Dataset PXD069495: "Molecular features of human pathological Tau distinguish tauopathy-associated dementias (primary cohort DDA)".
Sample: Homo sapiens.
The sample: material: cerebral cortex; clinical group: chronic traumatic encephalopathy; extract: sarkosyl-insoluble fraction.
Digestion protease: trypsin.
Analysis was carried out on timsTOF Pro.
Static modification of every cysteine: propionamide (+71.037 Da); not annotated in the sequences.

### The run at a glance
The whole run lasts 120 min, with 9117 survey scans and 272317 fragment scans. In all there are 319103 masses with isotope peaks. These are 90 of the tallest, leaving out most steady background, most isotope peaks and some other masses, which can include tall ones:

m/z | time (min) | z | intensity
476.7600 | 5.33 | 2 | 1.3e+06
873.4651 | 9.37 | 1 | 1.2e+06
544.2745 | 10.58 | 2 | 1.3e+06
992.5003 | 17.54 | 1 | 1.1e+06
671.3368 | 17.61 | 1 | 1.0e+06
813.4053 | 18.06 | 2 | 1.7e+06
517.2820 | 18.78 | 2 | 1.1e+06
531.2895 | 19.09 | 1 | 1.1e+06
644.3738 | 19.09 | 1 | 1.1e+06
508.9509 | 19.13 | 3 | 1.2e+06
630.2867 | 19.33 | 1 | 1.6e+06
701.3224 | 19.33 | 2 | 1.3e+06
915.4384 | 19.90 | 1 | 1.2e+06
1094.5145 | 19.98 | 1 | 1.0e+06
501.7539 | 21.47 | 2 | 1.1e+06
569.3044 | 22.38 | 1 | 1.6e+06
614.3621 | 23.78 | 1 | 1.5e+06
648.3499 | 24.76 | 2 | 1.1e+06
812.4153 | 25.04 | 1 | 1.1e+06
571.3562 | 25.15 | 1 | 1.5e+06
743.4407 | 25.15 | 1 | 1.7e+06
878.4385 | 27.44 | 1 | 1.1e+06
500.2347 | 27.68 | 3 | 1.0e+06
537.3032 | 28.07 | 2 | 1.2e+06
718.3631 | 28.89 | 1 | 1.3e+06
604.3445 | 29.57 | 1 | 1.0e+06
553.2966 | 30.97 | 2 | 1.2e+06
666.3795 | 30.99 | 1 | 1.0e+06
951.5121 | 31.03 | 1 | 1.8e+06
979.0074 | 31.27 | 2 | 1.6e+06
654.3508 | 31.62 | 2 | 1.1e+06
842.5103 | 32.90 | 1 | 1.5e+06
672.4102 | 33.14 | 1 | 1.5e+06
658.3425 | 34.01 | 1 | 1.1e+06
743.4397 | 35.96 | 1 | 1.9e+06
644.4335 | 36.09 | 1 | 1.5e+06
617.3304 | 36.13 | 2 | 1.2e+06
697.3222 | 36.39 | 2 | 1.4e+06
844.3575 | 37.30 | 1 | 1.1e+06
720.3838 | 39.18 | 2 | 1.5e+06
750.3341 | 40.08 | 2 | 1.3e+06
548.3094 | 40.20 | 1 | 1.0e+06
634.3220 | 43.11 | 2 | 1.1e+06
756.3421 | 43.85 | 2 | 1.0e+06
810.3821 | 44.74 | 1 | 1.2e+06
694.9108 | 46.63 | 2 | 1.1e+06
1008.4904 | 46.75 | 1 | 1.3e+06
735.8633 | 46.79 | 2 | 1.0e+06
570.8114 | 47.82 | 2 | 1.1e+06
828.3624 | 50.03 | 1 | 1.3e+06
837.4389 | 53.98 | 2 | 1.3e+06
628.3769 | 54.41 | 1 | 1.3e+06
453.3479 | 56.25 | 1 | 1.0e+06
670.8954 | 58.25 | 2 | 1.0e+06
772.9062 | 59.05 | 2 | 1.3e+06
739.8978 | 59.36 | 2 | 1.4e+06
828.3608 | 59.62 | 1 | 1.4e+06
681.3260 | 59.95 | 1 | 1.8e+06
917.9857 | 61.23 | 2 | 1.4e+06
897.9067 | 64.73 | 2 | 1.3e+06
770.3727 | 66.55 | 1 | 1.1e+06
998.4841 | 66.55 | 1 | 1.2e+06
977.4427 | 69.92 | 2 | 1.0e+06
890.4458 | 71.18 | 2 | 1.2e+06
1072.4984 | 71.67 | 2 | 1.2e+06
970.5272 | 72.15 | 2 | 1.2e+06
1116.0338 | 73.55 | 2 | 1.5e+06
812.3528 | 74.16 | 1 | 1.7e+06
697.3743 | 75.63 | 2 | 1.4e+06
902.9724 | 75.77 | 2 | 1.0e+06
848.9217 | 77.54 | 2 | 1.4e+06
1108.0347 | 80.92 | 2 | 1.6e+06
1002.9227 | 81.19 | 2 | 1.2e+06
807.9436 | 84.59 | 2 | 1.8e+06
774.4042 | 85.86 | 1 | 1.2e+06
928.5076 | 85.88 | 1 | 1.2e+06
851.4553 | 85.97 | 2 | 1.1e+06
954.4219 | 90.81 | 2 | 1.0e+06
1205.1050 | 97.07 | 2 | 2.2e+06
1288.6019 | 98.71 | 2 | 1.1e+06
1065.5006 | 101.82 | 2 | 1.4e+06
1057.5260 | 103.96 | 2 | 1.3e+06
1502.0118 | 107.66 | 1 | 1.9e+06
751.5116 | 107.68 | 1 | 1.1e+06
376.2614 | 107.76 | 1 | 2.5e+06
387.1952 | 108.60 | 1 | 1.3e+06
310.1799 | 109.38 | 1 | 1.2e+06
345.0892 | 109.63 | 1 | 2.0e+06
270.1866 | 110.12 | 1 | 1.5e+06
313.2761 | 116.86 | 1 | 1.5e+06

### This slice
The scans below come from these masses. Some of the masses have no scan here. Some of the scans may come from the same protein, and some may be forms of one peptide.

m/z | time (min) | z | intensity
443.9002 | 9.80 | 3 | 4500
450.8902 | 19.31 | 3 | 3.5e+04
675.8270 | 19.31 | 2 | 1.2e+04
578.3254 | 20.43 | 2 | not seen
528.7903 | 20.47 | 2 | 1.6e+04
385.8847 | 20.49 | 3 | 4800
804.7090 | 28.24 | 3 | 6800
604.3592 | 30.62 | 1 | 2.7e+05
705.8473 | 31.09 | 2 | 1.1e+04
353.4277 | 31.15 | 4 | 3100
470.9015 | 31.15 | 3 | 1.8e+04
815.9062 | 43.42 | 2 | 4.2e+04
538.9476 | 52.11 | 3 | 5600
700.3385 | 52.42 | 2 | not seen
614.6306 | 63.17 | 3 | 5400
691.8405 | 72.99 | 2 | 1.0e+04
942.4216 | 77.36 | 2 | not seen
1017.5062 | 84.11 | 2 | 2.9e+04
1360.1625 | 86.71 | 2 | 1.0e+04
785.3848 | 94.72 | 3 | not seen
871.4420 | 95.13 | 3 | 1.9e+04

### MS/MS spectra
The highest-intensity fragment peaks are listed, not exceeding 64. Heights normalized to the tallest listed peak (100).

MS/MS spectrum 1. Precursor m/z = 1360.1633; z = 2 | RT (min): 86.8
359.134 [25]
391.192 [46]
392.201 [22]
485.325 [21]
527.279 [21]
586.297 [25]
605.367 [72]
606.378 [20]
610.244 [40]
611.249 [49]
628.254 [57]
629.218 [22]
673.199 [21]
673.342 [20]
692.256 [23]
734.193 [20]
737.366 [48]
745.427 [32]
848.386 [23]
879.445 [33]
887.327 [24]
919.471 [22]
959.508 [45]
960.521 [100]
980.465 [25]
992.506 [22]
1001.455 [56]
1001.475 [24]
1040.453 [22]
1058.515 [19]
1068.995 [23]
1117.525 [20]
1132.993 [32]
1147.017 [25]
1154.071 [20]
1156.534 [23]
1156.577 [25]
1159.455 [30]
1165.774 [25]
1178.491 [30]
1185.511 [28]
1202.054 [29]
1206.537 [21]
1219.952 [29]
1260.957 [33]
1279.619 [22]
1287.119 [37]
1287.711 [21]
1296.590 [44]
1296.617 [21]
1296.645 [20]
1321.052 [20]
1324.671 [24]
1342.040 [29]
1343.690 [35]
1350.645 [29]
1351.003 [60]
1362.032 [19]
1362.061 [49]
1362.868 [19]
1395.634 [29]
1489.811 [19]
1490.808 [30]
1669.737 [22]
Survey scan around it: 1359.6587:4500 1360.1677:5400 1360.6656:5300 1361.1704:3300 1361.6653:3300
Fragment assignments: y5 = 605.37; y8 +PEQ = 959.51; b7 = 628.25; b10 +PYI = 1001.46; y12-NH3 = 1324.67; y23-H2O(2+) = 1287.12; b7-H2O = 610.24
Ranking: {"GAGPESEPYIFQ[+0.9840]TPEGVPEQPTFLK": "20%", "GAGPESEPYIFQTPEGVPEQPTFLK via the M+1 peak": "20%", "another sequence or form": "60%"}

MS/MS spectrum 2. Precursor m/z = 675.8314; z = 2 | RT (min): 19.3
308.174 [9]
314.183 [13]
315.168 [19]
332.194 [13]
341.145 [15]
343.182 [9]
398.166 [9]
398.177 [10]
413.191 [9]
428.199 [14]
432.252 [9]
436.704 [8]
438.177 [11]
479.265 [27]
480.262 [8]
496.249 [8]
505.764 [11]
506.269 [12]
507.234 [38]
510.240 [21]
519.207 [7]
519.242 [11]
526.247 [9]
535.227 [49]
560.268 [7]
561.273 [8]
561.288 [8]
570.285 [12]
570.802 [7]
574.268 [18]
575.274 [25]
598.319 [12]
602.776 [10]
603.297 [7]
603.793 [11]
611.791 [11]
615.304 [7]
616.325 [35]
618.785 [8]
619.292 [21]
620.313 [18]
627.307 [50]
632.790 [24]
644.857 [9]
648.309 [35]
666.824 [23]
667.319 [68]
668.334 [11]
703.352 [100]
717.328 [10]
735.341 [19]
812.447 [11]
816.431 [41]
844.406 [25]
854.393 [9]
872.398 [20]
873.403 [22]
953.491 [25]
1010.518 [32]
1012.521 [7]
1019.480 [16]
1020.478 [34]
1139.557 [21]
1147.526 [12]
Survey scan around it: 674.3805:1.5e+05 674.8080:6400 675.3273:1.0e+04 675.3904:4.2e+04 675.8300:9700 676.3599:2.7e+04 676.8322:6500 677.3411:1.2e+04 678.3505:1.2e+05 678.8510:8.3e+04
Fragment assignments: y3 +QGK = 332.19; y4 +F = 479.27; y5 +H = 616.33; y6 +S = 703.35; y7 +I = 816.43; y8 +H = 953.49; y9 +G = 1010.52; y9(2+) = 505.76; y10 +E = 1139.56; y10(2+) = 570.29; y11(2+) +N = 627.31; b3 +PNE = 341.15; b4 +G = 398.17; b5 +H = 535.23; b6 +I = 648.31; b7 +S = 735.34; b8 +H = 872.40; b8(2+) = 436.70; b9 +F = 1019.48; b9(2+) = 510.24; b10 +Q = 1147.53; b10(2+) = 574.27; b11(2+) +G = 602.78; y3-H2O = 314.18; y3-NH3 = 315.17; y10-H2O(2+) = 561.27; y11-NH3(2+) = 618.79; b7-H2O = 717.33; b8-H2O = 854.39; b8-NH3(2+) = 428.20; a5 = 507.23; a6 = 620.31; a8 = 844.41; p-H2O(2+) = 666.82; p-NH3(2+) = 667.32; GHI internal = 308.17; HFQ internal = 413.19; NEGH internal = 438.18; y9(2+) iso1 = 506.27; b8 iso1 = 873.40
Ranking: {"PNEGHISHFQGK": "99%"}

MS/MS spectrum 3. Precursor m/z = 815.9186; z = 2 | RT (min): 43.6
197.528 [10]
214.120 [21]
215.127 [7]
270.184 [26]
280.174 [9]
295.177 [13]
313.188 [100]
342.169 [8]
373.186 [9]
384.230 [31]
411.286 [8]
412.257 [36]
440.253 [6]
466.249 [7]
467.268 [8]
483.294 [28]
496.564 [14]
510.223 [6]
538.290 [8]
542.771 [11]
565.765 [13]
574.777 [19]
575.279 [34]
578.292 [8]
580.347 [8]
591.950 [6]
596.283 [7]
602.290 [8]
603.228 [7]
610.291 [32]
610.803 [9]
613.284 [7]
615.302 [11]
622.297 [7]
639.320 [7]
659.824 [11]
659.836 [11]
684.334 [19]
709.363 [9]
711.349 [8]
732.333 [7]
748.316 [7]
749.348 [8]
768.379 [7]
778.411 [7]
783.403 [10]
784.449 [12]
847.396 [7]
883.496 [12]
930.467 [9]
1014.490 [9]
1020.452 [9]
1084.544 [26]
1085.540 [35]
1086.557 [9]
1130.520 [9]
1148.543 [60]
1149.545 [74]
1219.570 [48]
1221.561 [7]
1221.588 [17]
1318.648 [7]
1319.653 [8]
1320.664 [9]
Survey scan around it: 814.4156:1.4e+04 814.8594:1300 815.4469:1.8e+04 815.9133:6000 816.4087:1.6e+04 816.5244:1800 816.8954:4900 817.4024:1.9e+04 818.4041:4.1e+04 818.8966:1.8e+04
Fragment assignments: y4 = 510.22; y7 +VHT = 847.40; y10 +PGF = 1148.54; y10(2+) = 574.78; y11 +A = 1219.57; y11(2+) = 610.29; y12 +V = 1318.65; y12(2+) = 659.82; y13(2+) +V = 709.36; b2 +VN = 214.12; b3 +V = 313.19; b4 +V = 412.26; b5 +A = 483.29; b6 +P = 580.35; b8 +GF = 784.45; b9 +V = 883.50; y6-CH4SO = 684.33; y7-CH4SO = 783.40; y8-CH4SO = 930.47; y10-CH4SO = 1084.54; y10-H2O = 1130.52; y10-H2O(2+) = 565.77; y11-CH4SO(2+) = 578.29; b3-H2O = 295.18; VVA internal = 270.18; APGF internal = 373.19; y10 iso1 = 1149.55; y12 iso1 = 1319.65; y12 iso2 = 1320.66
Ranking: {"VNVVAPGFVHTDM[+15.9949]TK": "99%"}

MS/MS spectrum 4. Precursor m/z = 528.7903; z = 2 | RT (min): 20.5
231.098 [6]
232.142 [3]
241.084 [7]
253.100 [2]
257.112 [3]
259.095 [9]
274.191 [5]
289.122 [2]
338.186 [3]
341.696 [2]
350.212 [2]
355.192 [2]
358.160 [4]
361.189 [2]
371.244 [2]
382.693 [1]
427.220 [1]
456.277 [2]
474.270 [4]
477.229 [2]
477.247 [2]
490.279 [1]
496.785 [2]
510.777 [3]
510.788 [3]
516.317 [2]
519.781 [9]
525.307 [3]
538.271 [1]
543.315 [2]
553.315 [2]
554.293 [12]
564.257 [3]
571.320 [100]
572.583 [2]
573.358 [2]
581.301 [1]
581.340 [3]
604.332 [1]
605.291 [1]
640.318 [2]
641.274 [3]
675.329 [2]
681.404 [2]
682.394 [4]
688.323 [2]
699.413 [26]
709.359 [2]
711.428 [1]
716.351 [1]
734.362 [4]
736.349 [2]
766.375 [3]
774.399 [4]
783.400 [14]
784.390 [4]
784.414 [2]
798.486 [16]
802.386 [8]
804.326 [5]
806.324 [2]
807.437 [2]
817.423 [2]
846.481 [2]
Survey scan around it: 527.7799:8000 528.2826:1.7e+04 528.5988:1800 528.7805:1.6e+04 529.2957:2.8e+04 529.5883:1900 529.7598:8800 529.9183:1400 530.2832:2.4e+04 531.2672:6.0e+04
Fragment assignments: y2 +GR = 232.14; y3 +E = 361.19; y4 +L = 474.27; y5 +P = 571.32; y6 +K = 699.41; y6(2+) = 350.21; y7 +V = 798.49; b2 +EE = 259.10; b3 +V = 358.16; y5-H2O = 553.32; y5-NH3 = 554.29; y6-H2O = 681.40; y6-NH3 = 682.39; y6-NH3(2+) = 341.70; b2-H2O = 241.08; b7-H2O = 807.44; a2 = 231.10; p-H2O(2+) = 519.78
Ranking: {"EEVKPLEGR": "99%"}

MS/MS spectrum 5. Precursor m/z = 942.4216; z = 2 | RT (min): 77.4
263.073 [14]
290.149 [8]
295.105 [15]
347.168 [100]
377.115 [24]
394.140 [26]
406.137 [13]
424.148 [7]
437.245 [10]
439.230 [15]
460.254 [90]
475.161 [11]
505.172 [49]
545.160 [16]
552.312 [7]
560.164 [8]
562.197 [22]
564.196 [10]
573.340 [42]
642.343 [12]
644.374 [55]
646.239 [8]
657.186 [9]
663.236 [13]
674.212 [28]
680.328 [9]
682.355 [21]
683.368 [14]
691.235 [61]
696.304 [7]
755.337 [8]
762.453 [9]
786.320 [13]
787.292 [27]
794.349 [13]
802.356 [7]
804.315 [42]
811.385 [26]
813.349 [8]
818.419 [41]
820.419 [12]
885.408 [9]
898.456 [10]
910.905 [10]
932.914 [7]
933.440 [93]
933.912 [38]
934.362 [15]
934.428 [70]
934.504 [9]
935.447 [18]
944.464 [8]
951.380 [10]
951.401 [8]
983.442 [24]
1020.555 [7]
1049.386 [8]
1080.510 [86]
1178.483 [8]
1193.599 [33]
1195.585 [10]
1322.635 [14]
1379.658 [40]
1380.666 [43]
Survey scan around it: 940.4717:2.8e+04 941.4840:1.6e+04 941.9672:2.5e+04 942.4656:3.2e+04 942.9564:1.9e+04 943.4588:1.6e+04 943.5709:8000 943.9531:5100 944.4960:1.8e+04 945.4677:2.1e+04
Fragment assignments: y2 +DR = 290.15; y3 +G = 347.17; y4 +L = 460.25; y5 +L = 573.34; y6 +A = 644.37; y7 +C = 818.42; y8 +D = 933.44; y9 +F = 1080.51; y10 +L = 1193.60; y11 +E = 1322.64; y12 +G = 1379.66; y14(2+) +NQ = 811.39; b2 +DM[+15.9949] = 263.07; b3 +N = 377.12; b4 +Q = 505.17; b5 +G = 562.20; b6 +E = 691.24; b7 +L = 804.32; b8 +F = 951.38; b5-NH3 = 545.16; b6-NH3 = 674.21; b7-H2O = 786.32; b7-NH3 = 787.29; b8-NH3 = 934.36; b9-NH3 = 1049.39; a6 = 663.24; p-NH3(2+) = 933.91; y12 iso1 = 1380.67
Ranking: {"DM[+15.9949]NQGELFDCALLGDR": "99%"}

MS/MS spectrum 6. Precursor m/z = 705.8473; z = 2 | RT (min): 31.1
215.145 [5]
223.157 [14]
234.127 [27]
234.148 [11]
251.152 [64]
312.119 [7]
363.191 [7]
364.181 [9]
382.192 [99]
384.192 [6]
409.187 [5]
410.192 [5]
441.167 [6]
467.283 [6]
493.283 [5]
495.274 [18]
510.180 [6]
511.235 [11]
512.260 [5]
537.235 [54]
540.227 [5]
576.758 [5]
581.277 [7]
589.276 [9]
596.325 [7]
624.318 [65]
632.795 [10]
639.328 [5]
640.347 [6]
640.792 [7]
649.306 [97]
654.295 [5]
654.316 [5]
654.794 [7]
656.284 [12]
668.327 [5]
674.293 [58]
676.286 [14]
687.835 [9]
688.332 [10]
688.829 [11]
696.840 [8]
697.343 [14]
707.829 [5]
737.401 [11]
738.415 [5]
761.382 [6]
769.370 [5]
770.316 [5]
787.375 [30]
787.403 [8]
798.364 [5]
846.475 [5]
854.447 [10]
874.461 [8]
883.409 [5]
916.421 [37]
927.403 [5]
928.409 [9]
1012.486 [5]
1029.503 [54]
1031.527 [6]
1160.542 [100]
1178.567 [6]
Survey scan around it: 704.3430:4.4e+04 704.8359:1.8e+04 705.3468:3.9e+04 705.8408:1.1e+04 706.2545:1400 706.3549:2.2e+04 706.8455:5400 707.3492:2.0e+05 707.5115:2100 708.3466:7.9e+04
Fragment assignments: y2 +SK = 234.15; y3 +E = 363.19; y4 +C = 537.24; y5 +H = 674.29; y6 +L = 787.38; y7 +E = 916.42; y8 +L = 1029.50; y9 +M = 1160.54; y10(2+) +H = 649.31; b2 +LH = 251.15; b3 +M = 382.19; b4 +L = 495.27; b5 +E = 624.32; b6 +L = 737.40; b7 +H = 874.46; b9(2+) +CE = 589.28; b10(2+) +S = 632.80; y5-H2O = 656.28; y6-H2O = 769.37; y8-NH3 = 1012.49; y10-NH3(2+) = 640.79; b3-H2O = 364.18; a2 = 223.16; a4 = 467.28; a5 = 596.33; p-H2O(2+) = 696.84; p-NH3(2+) = 697.34; HMLE internal = 511.24
Ranking: {"LHMLELHCESK": "99%"}

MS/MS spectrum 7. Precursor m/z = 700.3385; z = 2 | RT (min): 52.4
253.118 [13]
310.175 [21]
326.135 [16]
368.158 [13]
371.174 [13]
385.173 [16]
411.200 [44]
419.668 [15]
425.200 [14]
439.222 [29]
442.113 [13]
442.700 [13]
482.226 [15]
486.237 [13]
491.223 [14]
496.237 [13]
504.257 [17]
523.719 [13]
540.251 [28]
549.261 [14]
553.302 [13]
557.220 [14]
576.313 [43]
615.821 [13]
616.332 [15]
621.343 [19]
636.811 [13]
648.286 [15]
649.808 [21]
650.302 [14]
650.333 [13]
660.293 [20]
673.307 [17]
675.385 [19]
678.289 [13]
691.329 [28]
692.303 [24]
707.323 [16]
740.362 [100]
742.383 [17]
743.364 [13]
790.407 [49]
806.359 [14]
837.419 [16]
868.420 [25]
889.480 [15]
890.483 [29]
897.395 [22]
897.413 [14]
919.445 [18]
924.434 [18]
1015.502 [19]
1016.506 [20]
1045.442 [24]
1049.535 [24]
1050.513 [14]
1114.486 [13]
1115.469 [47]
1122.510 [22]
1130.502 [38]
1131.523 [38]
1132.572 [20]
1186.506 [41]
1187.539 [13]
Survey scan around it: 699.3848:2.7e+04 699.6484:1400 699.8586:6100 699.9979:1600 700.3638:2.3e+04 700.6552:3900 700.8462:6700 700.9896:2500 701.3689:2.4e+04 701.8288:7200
Fragment assignments: y4 = 540.25; y7 +EEV = 897.40; y9 +AM[+15.9949] = 1115.47; y10 +A = 1186.51; y10-CH4SO = 1122.51; p-NH3(2+) = 691.33
Ranking: {"LVAAM[+15.9949]EEVFMDK via the M+1 peak": "65%", "another sequence or form": "35%"}

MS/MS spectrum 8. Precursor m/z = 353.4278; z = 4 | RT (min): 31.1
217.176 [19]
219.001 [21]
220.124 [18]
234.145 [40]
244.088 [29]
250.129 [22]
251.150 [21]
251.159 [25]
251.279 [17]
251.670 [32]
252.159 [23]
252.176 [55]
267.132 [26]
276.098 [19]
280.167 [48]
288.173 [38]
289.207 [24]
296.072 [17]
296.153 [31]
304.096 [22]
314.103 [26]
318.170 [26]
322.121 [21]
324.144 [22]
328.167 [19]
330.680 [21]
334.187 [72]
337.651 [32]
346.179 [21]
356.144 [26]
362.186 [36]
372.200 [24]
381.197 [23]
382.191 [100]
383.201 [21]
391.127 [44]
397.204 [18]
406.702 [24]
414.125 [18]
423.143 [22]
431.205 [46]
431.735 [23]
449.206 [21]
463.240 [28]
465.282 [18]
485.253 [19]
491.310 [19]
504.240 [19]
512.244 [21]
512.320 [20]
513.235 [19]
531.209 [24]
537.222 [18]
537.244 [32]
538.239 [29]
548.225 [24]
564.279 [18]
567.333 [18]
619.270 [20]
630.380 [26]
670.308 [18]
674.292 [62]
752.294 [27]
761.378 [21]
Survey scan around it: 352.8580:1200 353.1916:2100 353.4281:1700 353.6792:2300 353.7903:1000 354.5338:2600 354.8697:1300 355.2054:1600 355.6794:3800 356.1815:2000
Same neutral mass as scan 6, in a different charge state and at about the same time. The peaks in common include that scan's b2, b3, y2, y4 and y5.
Fragment assignments: y2 +SK = 234.15; y4 +CE = 537.24; y5 +H = 674.29; y5(2+) = 337.65; b2 +LH = 251.15; b3 +M = 382.19
Ranking: {"LHMLELHCESK": "99%"}

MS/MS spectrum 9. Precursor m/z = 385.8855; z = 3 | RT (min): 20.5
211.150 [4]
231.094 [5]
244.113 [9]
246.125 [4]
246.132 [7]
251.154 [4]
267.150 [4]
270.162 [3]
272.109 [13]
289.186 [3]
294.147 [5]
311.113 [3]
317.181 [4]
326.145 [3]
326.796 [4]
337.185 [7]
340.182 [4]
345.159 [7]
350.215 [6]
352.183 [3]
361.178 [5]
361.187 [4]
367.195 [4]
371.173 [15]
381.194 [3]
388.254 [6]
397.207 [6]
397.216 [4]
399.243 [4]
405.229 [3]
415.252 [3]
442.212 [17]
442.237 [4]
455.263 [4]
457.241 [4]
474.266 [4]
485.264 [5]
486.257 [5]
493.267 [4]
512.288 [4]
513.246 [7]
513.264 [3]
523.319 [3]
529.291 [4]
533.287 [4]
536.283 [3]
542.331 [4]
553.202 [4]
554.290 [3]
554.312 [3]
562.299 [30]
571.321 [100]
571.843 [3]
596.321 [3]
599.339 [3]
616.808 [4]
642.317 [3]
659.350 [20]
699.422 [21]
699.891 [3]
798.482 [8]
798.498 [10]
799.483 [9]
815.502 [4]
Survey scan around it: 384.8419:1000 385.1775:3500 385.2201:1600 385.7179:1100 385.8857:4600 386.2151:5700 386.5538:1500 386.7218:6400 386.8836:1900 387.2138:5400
Against scan 4, the neutral mass is about 99.07 Da heavier. The peaks in common include that scan's y3, y4, y5, y6, y6(2+) and y7.
Fragment assignments: y3 +EGR = 361.19; y4 +L = 474.27; y5 +P = 571.32; y6 +K = 699.42; y6(2+) = 350.22; y7 +V = 798.48; y4-NH3 = 457.24; y5-NH3 = 554.29; y8-H2O(2+) = 455.26; EEVK internal = 486.26
Ranking: {"VEEVKPLEGR": "99%"}

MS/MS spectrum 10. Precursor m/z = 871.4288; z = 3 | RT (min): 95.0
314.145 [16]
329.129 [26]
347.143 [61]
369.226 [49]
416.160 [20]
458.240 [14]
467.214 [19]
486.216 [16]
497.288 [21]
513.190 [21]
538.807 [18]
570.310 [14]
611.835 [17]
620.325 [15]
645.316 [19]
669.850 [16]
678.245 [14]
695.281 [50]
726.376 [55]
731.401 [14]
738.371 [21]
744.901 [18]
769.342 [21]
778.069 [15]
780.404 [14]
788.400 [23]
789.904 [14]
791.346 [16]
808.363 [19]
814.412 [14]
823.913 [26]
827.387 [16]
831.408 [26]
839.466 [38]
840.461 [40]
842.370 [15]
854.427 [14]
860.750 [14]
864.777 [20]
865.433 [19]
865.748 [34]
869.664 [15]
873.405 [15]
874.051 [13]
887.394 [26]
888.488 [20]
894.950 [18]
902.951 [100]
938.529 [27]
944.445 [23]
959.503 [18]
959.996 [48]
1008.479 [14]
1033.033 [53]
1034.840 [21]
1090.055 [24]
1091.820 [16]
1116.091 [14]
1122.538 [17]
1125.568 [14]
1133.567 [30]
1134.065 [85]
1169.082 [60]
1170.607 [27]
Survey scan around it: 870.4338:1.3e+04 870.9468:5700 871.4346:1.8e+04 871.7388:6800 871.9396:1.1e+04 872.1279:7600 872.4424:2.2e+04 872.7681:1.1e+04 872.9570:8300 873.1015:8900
Fragment assignments: y3 +PPR = 369.23; y6 +VEE = 726.38; y7 +I = 839.47; y8 +V = 938.53; y10(2+) +FH = 611.84; y13(2+) +THD = 788.40; y14(2+) +A = 823.91; y16(2+) +GT = 902.95; y17(2+) +L = 959.50; y18(2+) +F = 1033.03; y19(2+) +N = 1090.06; y20(2+) +S = 1133.57; y21(2+) +A = 1169.08; b3 +CTA = 347.14; b6 +SNF = 695.28; b7 +L = 808.36; b14(2+) = 769.34; b16(2+) +HV = 887.39; b20(2+) = 1122.54; b3-H2O = 329.13; b4-H2O = 416.16; b6-NH3 = 678.25; b7-NH3 = 791.35; p-H2O(3+) = 865.43; p-NH3(3+) = 865.75; FHVI internal = 497.29
Ranking: {"CTASNFLGTATHDFHVIVEEPPR": "99%"}

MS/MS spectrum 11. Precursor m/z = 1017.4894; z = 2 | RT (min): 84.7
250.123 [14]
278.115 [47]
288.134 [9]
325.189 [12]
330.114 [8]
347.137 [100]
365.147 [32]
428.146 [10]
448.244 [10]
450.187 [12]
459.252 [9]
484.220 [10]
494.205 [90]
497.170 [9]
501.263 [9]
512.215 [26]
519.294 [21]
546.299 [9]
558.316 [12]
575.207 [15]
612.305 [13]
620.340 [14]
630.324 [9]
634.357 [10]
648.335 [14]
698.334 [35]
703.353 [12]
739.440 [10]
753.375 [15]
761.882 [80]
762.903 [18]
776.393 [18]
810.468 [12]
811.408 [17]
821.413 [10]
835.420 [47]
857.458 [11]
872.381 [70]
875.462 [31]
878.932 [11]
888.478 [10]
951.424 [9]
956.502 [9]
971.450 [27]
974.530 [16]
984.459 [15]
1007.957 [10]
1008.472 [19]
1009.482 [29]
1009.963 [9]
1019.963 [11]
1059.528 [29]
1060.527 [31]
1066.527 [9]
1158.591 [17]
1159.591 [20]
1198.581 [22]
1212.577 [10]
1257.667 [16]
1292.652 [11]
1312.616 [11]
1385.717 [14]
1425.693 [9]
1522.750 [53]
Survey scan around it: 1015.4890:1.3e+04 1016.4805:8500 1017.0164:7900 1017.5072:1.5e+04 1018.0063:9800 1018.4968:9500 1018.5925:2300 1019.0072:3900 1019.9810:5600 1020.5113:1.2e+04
Fragment assignments: y4 = 448.24; y6 +SY = 698.33; y7 +C = 872.38; y8 +V = 971.45; y10 +NL = 1198.58; y11 +N = 1312.62; y12 +L = 1425.69; y13 +P = 1522.75; y13(2+) = 761.88; y14(2+) +F = 835.42; y15(2+) +S = 878.93; b2 +NY = 278.12; b3 +S = 365.15; b4 +F = 512.22; y9-H2O = 1066.53; y13-NH3(2+) = 753.38; b3-H2O = 347.14; b4-H2O = 494.21; a2 = 250.12; a4 = 484.22; p-H2O(2+) = 1008.47; PLN internal = 325.19
Ranking: {"NYSFPLNNLVCSYDSVK": "99%"}

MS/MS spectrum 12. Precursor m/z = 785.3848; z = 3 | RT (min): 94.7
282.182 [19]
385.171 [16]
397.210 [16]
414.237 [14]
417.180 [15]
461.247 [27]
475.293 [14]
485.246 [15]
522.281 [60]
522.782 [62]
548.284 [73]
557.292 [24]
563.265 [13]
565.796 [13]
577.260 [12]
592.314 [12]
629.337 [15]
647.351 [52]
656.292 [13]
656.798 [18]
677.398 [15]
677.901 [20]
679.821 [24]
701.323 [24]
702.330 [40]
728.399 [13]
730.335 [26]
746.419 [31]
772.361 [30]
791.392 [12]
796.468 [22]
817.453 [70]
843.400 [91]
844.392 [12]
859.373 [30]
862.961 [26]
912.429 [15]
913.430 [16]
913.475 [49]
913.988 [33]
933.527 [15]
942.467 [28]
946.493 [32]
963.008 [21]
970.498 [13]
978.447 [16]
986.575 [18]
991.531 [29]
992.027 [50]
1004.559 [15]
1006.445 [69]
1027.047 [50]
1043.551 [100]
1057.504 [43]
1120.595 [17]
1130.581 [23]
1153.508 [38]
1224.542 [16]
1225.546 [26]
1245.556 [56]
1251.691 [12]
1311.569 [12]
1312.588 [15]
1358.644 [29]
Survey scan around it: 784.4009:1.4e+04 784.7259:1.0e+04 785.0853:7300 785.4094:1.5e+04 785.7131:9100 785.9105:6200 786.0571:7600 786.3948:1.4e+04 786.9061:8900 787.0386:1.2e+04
Fragment assignments: y3 +WQK = 461.25; y4 +S = 548.28; y5 +V = 647.35; y6 +V = 746.42; y7 +A = 817.45; y8 +E = 946.49; y9 +P = 1043.55; y9(2+) = 522.28; y10 +S = 1130.58; y10(2+) = 565.80; b6 = 730.34; b7 +E = 859.37; b8 +F = 1006.45; b9 +F = 1153.51; b9(2+) = 577.26; b10 +A = 1224.54; b11 +S = 1311.57; b11(2+) = 656.29; y5-H2O = 629.34; y6-H2O = 728.40; y11-H2O(2+) = 592.31; a8 = 978.45; ASPE internal = 385.17; PEAV internal = 397.21; y9(2+) iso1 = 522.78; b11(2+) iso1 = 656.80
Ranking: {"SAFLHCEFFASPEAVVSWQK": "99%"}

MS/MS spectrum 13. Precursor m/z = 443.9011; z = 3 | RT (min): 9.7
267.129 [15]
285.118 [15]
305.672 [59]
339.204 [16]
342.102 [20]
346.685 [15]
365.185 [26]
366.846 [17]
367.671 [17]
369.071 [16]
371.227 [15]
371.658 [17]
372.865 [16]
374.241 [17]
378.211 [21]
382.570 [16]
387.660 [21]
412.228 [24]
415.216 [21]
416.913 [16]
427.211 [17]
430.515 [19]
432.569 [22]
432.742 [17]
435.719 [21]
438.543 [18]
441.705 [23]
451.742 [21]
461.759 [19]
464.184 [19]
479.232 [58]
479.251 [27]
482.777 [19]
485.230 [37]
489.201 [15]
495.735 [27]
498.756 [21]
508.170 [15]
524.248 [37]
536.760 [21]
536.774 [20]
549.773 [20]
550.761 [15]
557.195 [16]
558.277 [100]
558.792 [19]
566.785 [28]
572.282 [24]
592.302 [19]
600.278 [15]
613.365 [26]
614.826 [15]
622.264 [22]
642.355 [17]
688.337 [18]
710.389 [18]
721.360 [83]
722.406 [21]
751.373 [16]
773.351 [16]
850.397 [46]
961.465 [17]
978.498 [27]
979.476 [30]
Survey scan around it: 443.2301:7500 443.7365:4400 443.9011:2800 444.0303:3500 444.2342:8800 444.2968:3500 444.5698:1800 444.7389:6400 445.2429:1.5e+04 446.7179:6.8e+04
Fragment assignments: y3 +MSK = 365.19; y4 +N = 479.23; y5 +L = 592.30; y6 +E = 721.36; y7 +E = 850.40; y8 +K = 978.50; y9(2+) +H = 558.28; y10(2+) +L = 614.83; y8-NH3 = 961.47; y9-NH3(2+) = 549.77; HKEE internal = 524.25
Ranking: {"TLHKEELNMSK": "99%"}

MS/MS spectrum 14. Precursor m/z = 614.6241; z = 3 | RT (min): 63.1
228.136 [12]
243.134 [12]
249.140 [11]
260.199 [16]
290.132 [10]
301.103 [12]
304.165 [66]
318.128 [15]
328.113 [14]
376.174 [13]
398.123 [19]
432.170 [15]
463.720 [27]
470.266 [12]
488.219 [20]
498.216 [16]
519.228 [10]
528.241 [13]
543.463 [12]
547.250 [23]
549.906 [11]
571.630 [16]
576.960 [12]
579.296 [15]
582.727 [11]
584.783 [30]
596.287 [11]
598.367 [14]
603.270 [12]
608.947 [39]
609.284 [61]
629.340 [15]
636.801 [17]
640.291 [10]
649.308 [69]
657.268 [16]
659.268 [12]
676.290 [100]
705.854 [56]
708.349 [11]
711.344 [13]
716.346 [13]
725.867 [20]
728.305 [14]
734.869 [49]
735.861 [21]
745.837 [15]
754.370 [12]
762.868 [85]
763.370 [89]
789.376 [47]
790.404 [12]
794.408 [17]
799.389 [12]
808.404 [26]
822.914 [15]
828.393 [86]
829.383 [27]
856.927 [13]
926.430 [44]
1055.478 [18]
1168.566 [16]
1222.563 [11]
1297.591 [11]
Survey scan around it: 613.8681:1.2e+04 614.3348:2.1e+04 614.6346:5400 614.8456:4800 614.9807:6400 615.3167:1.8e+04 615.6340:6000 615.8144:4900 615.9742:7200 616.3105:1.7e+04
Fragment assignments: y2 +ER = 304.17; y4 +QD = 547.25; y5 +E = 676.29; y6 +I = 789.38; y7 +H = 926.43; y7(2+) = 463.72; y8 +E = 1055.48; y8(2+) = 528.24; y9 +L = 1168.57; y9(2+) = 584.78; y10 +E = 1297.59; y10(2+) = 649.31; y11(2+) +I = 705.85; y12(2+) +N = 762.87; y13(2+) +M = 828.39; b2 +WM = 318.13; b3 +N = 432.17; y5-NH3 = 659.27; y8-H2O(2+) = 519.23; y10-H2O(2+) = 640.29; y12-NH3(2+) = 754.37; b5-NH3 = 657.27; a2 = 290.13; p-NH3(3+) = 608.95; NI internal = 228.14; IE internal = 243.13; NIEL internal = 470.27; MNIE internal = 488.22; p-NH3(3+) iso1 = 609.28; y12(2+) iso1 = 763.37
Ranking: {"WMNIELEHIEQDER": "99%"}

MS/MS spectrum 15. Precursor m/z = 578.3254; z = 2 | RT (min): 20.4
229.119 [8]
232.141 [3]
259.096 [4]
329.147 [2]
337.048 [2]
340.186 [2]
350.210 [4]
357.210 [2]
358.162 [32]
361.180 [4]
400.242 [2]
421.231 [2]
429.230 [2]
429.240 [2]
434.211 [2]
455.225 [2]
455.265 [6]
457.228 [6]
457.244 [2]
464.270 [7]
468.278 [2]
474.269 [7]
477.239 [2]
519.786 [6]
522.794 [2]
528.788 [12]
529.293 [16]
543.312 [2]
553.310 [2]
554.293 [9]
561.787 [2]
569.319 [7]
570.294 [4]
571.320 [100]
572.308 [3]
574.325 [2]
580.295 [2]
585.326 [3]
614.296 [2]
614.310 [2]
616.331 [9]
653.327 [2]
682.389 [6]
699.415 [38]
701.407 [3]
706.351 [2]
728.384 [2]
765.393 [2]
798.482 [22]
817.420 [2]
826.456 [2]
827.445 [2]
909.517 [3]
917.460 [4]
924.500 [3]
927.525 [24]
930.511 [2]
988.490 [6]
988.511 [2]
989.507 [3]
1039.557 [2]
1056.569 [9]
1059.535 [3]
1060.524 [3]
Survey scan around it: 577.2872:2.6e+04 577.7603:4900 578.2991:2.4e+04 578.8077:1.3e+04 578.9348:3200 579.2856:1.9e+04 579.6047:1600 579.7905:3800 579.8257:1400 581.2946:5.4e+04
Same neutral mass as scan 9, in a different charge state and at about the same time. The peaks in common include scan 9's y3, y4, y5, y6, y6(2+) and y7.
Fragment assignments: y2 +GR = 232.14; y3 +E = 361.18; y4 +L = 474.27; y5 +P = 571.32; y6 +K = 699.42; y6(2+) = 350.21; y7 +V = 798.48; y8 +E = 927.53; y8(2+) = 464.27; y9 +E = 1056.57; y9(2+) = 528.79; b2 +VE = 229.12; b3 +E = 358.16; b4 +V = 457.23; b5 +K = 585.33; b8 +PLE = 924.50; y4-NH3 = 457.24; y5-H2O = 553.31; y5-NH3 = 554.29; y8-H2O = 909.52; y8-H2O(2+) = 455.27; y9-NH3 = 1039.56; y9-H2O(2+) = 519.79; p-H2O(2+) = 569.32; PLE internal = 340.19; EVK internal = 357.21
Ranking: {"VEEVKPLEGR": "99%"}

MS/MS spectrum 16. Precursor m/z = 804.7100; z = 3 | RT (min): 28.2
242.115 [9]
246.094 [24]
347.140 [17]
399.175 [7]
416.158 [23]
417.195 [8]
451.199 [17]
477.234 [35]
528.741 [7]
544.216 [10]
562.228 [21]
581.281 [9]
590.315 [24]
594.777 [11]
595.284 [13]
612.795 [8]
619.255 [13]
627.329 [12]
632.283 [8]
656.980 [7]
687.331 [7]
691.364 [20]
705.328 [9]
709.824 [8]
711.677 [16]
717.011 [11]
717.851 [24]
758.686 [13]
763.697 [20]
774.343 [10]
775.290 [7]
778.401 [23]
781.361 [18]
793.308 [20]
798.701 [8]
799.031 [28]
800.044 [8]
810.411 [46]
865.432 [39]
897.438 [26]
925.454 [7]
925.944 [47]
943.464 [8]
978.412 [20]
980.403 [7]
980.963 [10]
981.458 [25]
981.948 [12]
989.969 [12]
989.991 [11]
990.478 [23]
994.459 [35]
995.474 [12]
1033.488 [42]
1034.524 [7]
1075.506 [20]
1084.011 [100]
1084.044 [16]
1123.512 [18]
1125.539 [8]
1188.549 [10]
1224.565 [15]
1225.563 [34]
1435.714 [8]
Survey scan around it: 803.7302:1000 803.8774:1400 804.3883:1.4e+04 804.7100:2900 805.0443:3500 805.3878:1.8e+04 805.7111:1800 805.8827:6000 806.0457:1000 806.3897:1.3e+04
Fragment assignments: y5 = 477.23; y6 +L = 590.32; y7 +T = 691.36; y8 +S = 778.40; y9 +S = 865.43; y10 +E = 994.46; y11 +E = 1123.51; y12 +T = 1224.57; y12(2+) = 612.80; y14(2+) +PI = 717.85; y16(2+) +GK = 810.41; y17(2+) +C = 897.44; y18(2+) +G = 925.94; y19(2+) +Q = 989.97; y20(2+) +S = 1033.49; y21(2+) +T = 1084.01; b2 +AC = 246.09; b3 +T = 347.14; b5 +SQ = 562.23; b6 +G = 619.26; b7 +C = 793.31; b9 +GK = 978.41; b11 +PI = 1188.55; b11(2+) = 594.78; b13(2+) +TE = 709.82; b14(2+) +E = 774.34; y19-H2O(2+) = 980.96; y19-NH3(2+) = 981.46; y21-NH3(2+) = 1075.51; b4-H2O = 416.16; b5-H2O = 544.22; b7-H2O = 775.29; p-H2O(3+) = 798.70; p-NH3(3+) = 799.03; GCGK internal = 417.20; b11(2+) iso1 = 595.28; y19(2+) iso1 = 990.48
Ranking: {"ACTSQGCGKPITEESSTLGEGSK": "99%"}

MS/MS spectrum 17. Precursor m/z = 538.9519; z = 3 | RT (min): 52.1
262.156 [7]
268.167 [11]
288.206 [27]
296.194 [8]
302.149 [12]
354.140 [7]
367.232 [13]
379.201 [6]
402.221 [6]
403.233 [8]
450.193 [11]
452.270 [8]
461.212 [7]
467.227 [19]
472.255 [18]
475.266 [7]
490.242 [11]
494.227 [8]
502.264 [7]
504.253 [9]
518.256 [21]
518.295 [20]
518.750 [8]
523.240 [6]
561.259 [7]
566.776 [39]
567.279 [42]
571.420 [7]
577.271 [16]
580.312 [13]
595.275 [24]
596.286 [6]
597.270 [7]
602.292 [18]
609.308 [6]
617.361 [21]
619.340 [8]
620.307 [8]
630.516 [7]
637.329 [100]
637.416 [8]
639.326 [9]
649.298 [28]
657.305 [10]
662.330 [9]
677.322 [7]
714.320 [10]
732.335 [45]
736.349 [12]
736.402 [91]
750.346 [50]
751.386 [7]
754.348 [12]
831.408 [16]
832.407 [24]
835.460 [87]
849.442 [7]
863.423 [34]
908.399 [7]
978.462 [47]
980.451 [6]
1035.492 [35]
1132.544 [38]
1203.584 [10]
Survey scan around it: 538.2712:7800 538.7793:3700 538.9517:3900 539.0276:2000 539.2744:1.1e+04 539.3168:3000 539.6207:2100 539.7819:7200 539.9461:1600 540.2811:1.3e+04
Against scan 3, this peptide measures about 15.99 Da lighter. Shifted by that mass, divided by the ion's charge: scan 3's y4 to 494.23, y7 to 831.41, y10 to 1132.54, y10(2+) to 566.78, y11 to 1203.58.
Fragment assignments: y3 +MTK = 379.20; y4 +D = 494.23; y5 +T = 595.28; y6 +H = 732.34; y7 +V = 831.41; y8 +F = 978.46; y9 +G = 1035.49; y10 +P = 1132.54; y10(2+) = 566.78; y11 +A = 1203.58; y11(2+) = 602.29; y6-H2O = 714.32; VAP internal = 268.17; PGF internal = 302.15; HTD internal = 354.14; VVAP internal = 367.23; PGFVHT internal = 639.33; y10(2+) iso1 = 567.28
Ranking: {"VNVVAPGFVHTDMTK": "99%"}

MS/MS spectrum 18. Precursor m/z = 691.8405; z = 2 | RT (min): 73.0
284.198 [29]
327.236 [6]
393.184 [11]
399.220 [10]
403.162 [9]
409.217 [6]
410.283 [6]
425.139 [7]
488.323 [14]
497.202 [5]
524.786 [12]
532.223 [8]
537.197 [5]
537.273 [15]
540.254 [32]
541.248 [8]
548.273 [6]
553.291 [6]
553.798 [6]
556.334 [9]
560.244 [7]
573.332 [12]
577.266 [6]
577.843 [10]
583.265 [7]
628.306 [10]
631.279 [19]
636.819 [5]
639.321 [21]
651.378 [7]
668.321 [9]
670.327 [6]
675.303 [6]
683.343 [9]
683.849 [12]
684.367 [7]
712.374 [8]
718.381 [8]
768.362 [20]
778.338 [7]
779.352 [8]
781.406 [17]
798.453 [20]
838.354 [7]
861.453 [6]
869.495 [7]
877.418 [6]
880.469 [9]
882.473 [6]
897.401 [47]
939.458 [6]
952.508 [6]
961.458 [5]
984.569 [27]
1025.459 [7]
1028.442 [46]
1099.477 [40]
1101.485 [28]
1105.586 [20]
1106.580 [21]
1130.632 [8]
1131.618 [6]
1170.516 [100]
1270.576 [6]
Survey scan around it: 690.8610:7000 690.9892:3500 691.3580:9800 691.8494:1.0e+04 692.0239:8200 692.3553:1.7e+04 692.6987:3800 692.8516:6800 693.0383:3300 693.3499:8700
Fragment assignments: y3 +MDK = 393.18; y4 +F = 540.25; y5 +V = 639.32; y6 +E = 768.36; y7 +E = 897.40; y8 +M = 1028.44; y9 +A = 1099.48; y10 +A = 1170.52; b3 +LVA = 284.20; y9-H2O(2+) = 541.25
Ranking: {"LVAAMEEVFMDK": "99%"}

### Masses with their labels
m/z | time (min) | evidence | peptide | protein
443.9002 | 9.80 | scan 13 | TLHKEELNMSK | VCPIP1
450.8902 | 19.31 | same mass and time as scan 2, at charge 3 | PNEGHISHFQGK | CHL1
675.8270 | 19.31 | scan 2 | PNEGHISHFQGK | CHL1
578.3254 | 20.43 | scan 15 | VEEVKPLEGR | CHL1
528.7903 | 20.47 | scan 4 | EEVKPLEGR | CHL1
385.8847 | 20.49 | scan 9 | VEEVKPLEGR | CHL1
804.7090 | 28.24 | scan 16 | ACTSQGCGKPITEESSTLGEGSK | CHL1
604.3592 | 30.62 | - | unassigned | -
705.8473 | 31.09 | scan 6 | LHMLELHCESK | CHL1
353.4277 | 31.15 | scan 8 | LHMLELHCESK | CHL1
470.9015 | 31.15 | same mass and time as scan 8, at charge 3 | LHMLELHCESK | CHL1
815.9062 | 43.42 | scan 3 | VNVVAPGFVHTDM[+15.9949]TK | CBR4
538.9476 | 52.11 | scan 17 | VNVVAPGFVHTDMTK | CBR4
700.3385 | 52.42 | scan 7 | LVAAM[+15.9949]EEVFMDK via the M+1 peak (uncertain) | VCPIP1, if the peptide is right
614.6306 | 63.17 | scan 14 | WMNIELEHIEQDER | CHL1
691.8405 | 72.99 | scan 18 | LVAAMEEVFMDK | VCPIP1
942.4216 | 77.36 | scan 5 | DM[+15.9949]NQGELFDCALLGDR | VCPIP1
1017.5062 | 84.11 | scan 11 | NYSFPLNNLVCSYDSVK | VCPIP1
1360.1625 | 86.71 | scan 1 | GAGPESEPYIFQ[+0.9840]TPEGVPEQPTFLK (only a guess) | CHL1, if the peptide is right
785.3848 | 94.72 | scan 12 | SAFLHCEFFASPEAVVSWQK | CHL1
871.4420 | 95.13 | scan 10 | CTASNFLGTATHDFHVIVEEPPR | CHL1

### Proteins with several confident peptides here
- Scans 2, 4, 6, 8, 9, 10, 12, 14, 15 and 16: 8 peptides of Neural cell adhesion molecule L1-like protein (CHL1, O00533). These scans cover residues 95-106, 166-179, 310-332, 440-469, 529-539 and 995-1017 of its 1208 residues. Scan 1 may belong here too.
- Scans 5, 11, 13 and 18: 4 peptides of Deubiquitinating protein VCPIP1 (VCPIP1, Q96JH7). These scans cover residues 151-166, 413-424, 507-523 and 701-711 of its 1222 residues. Scan 7 may belong here too.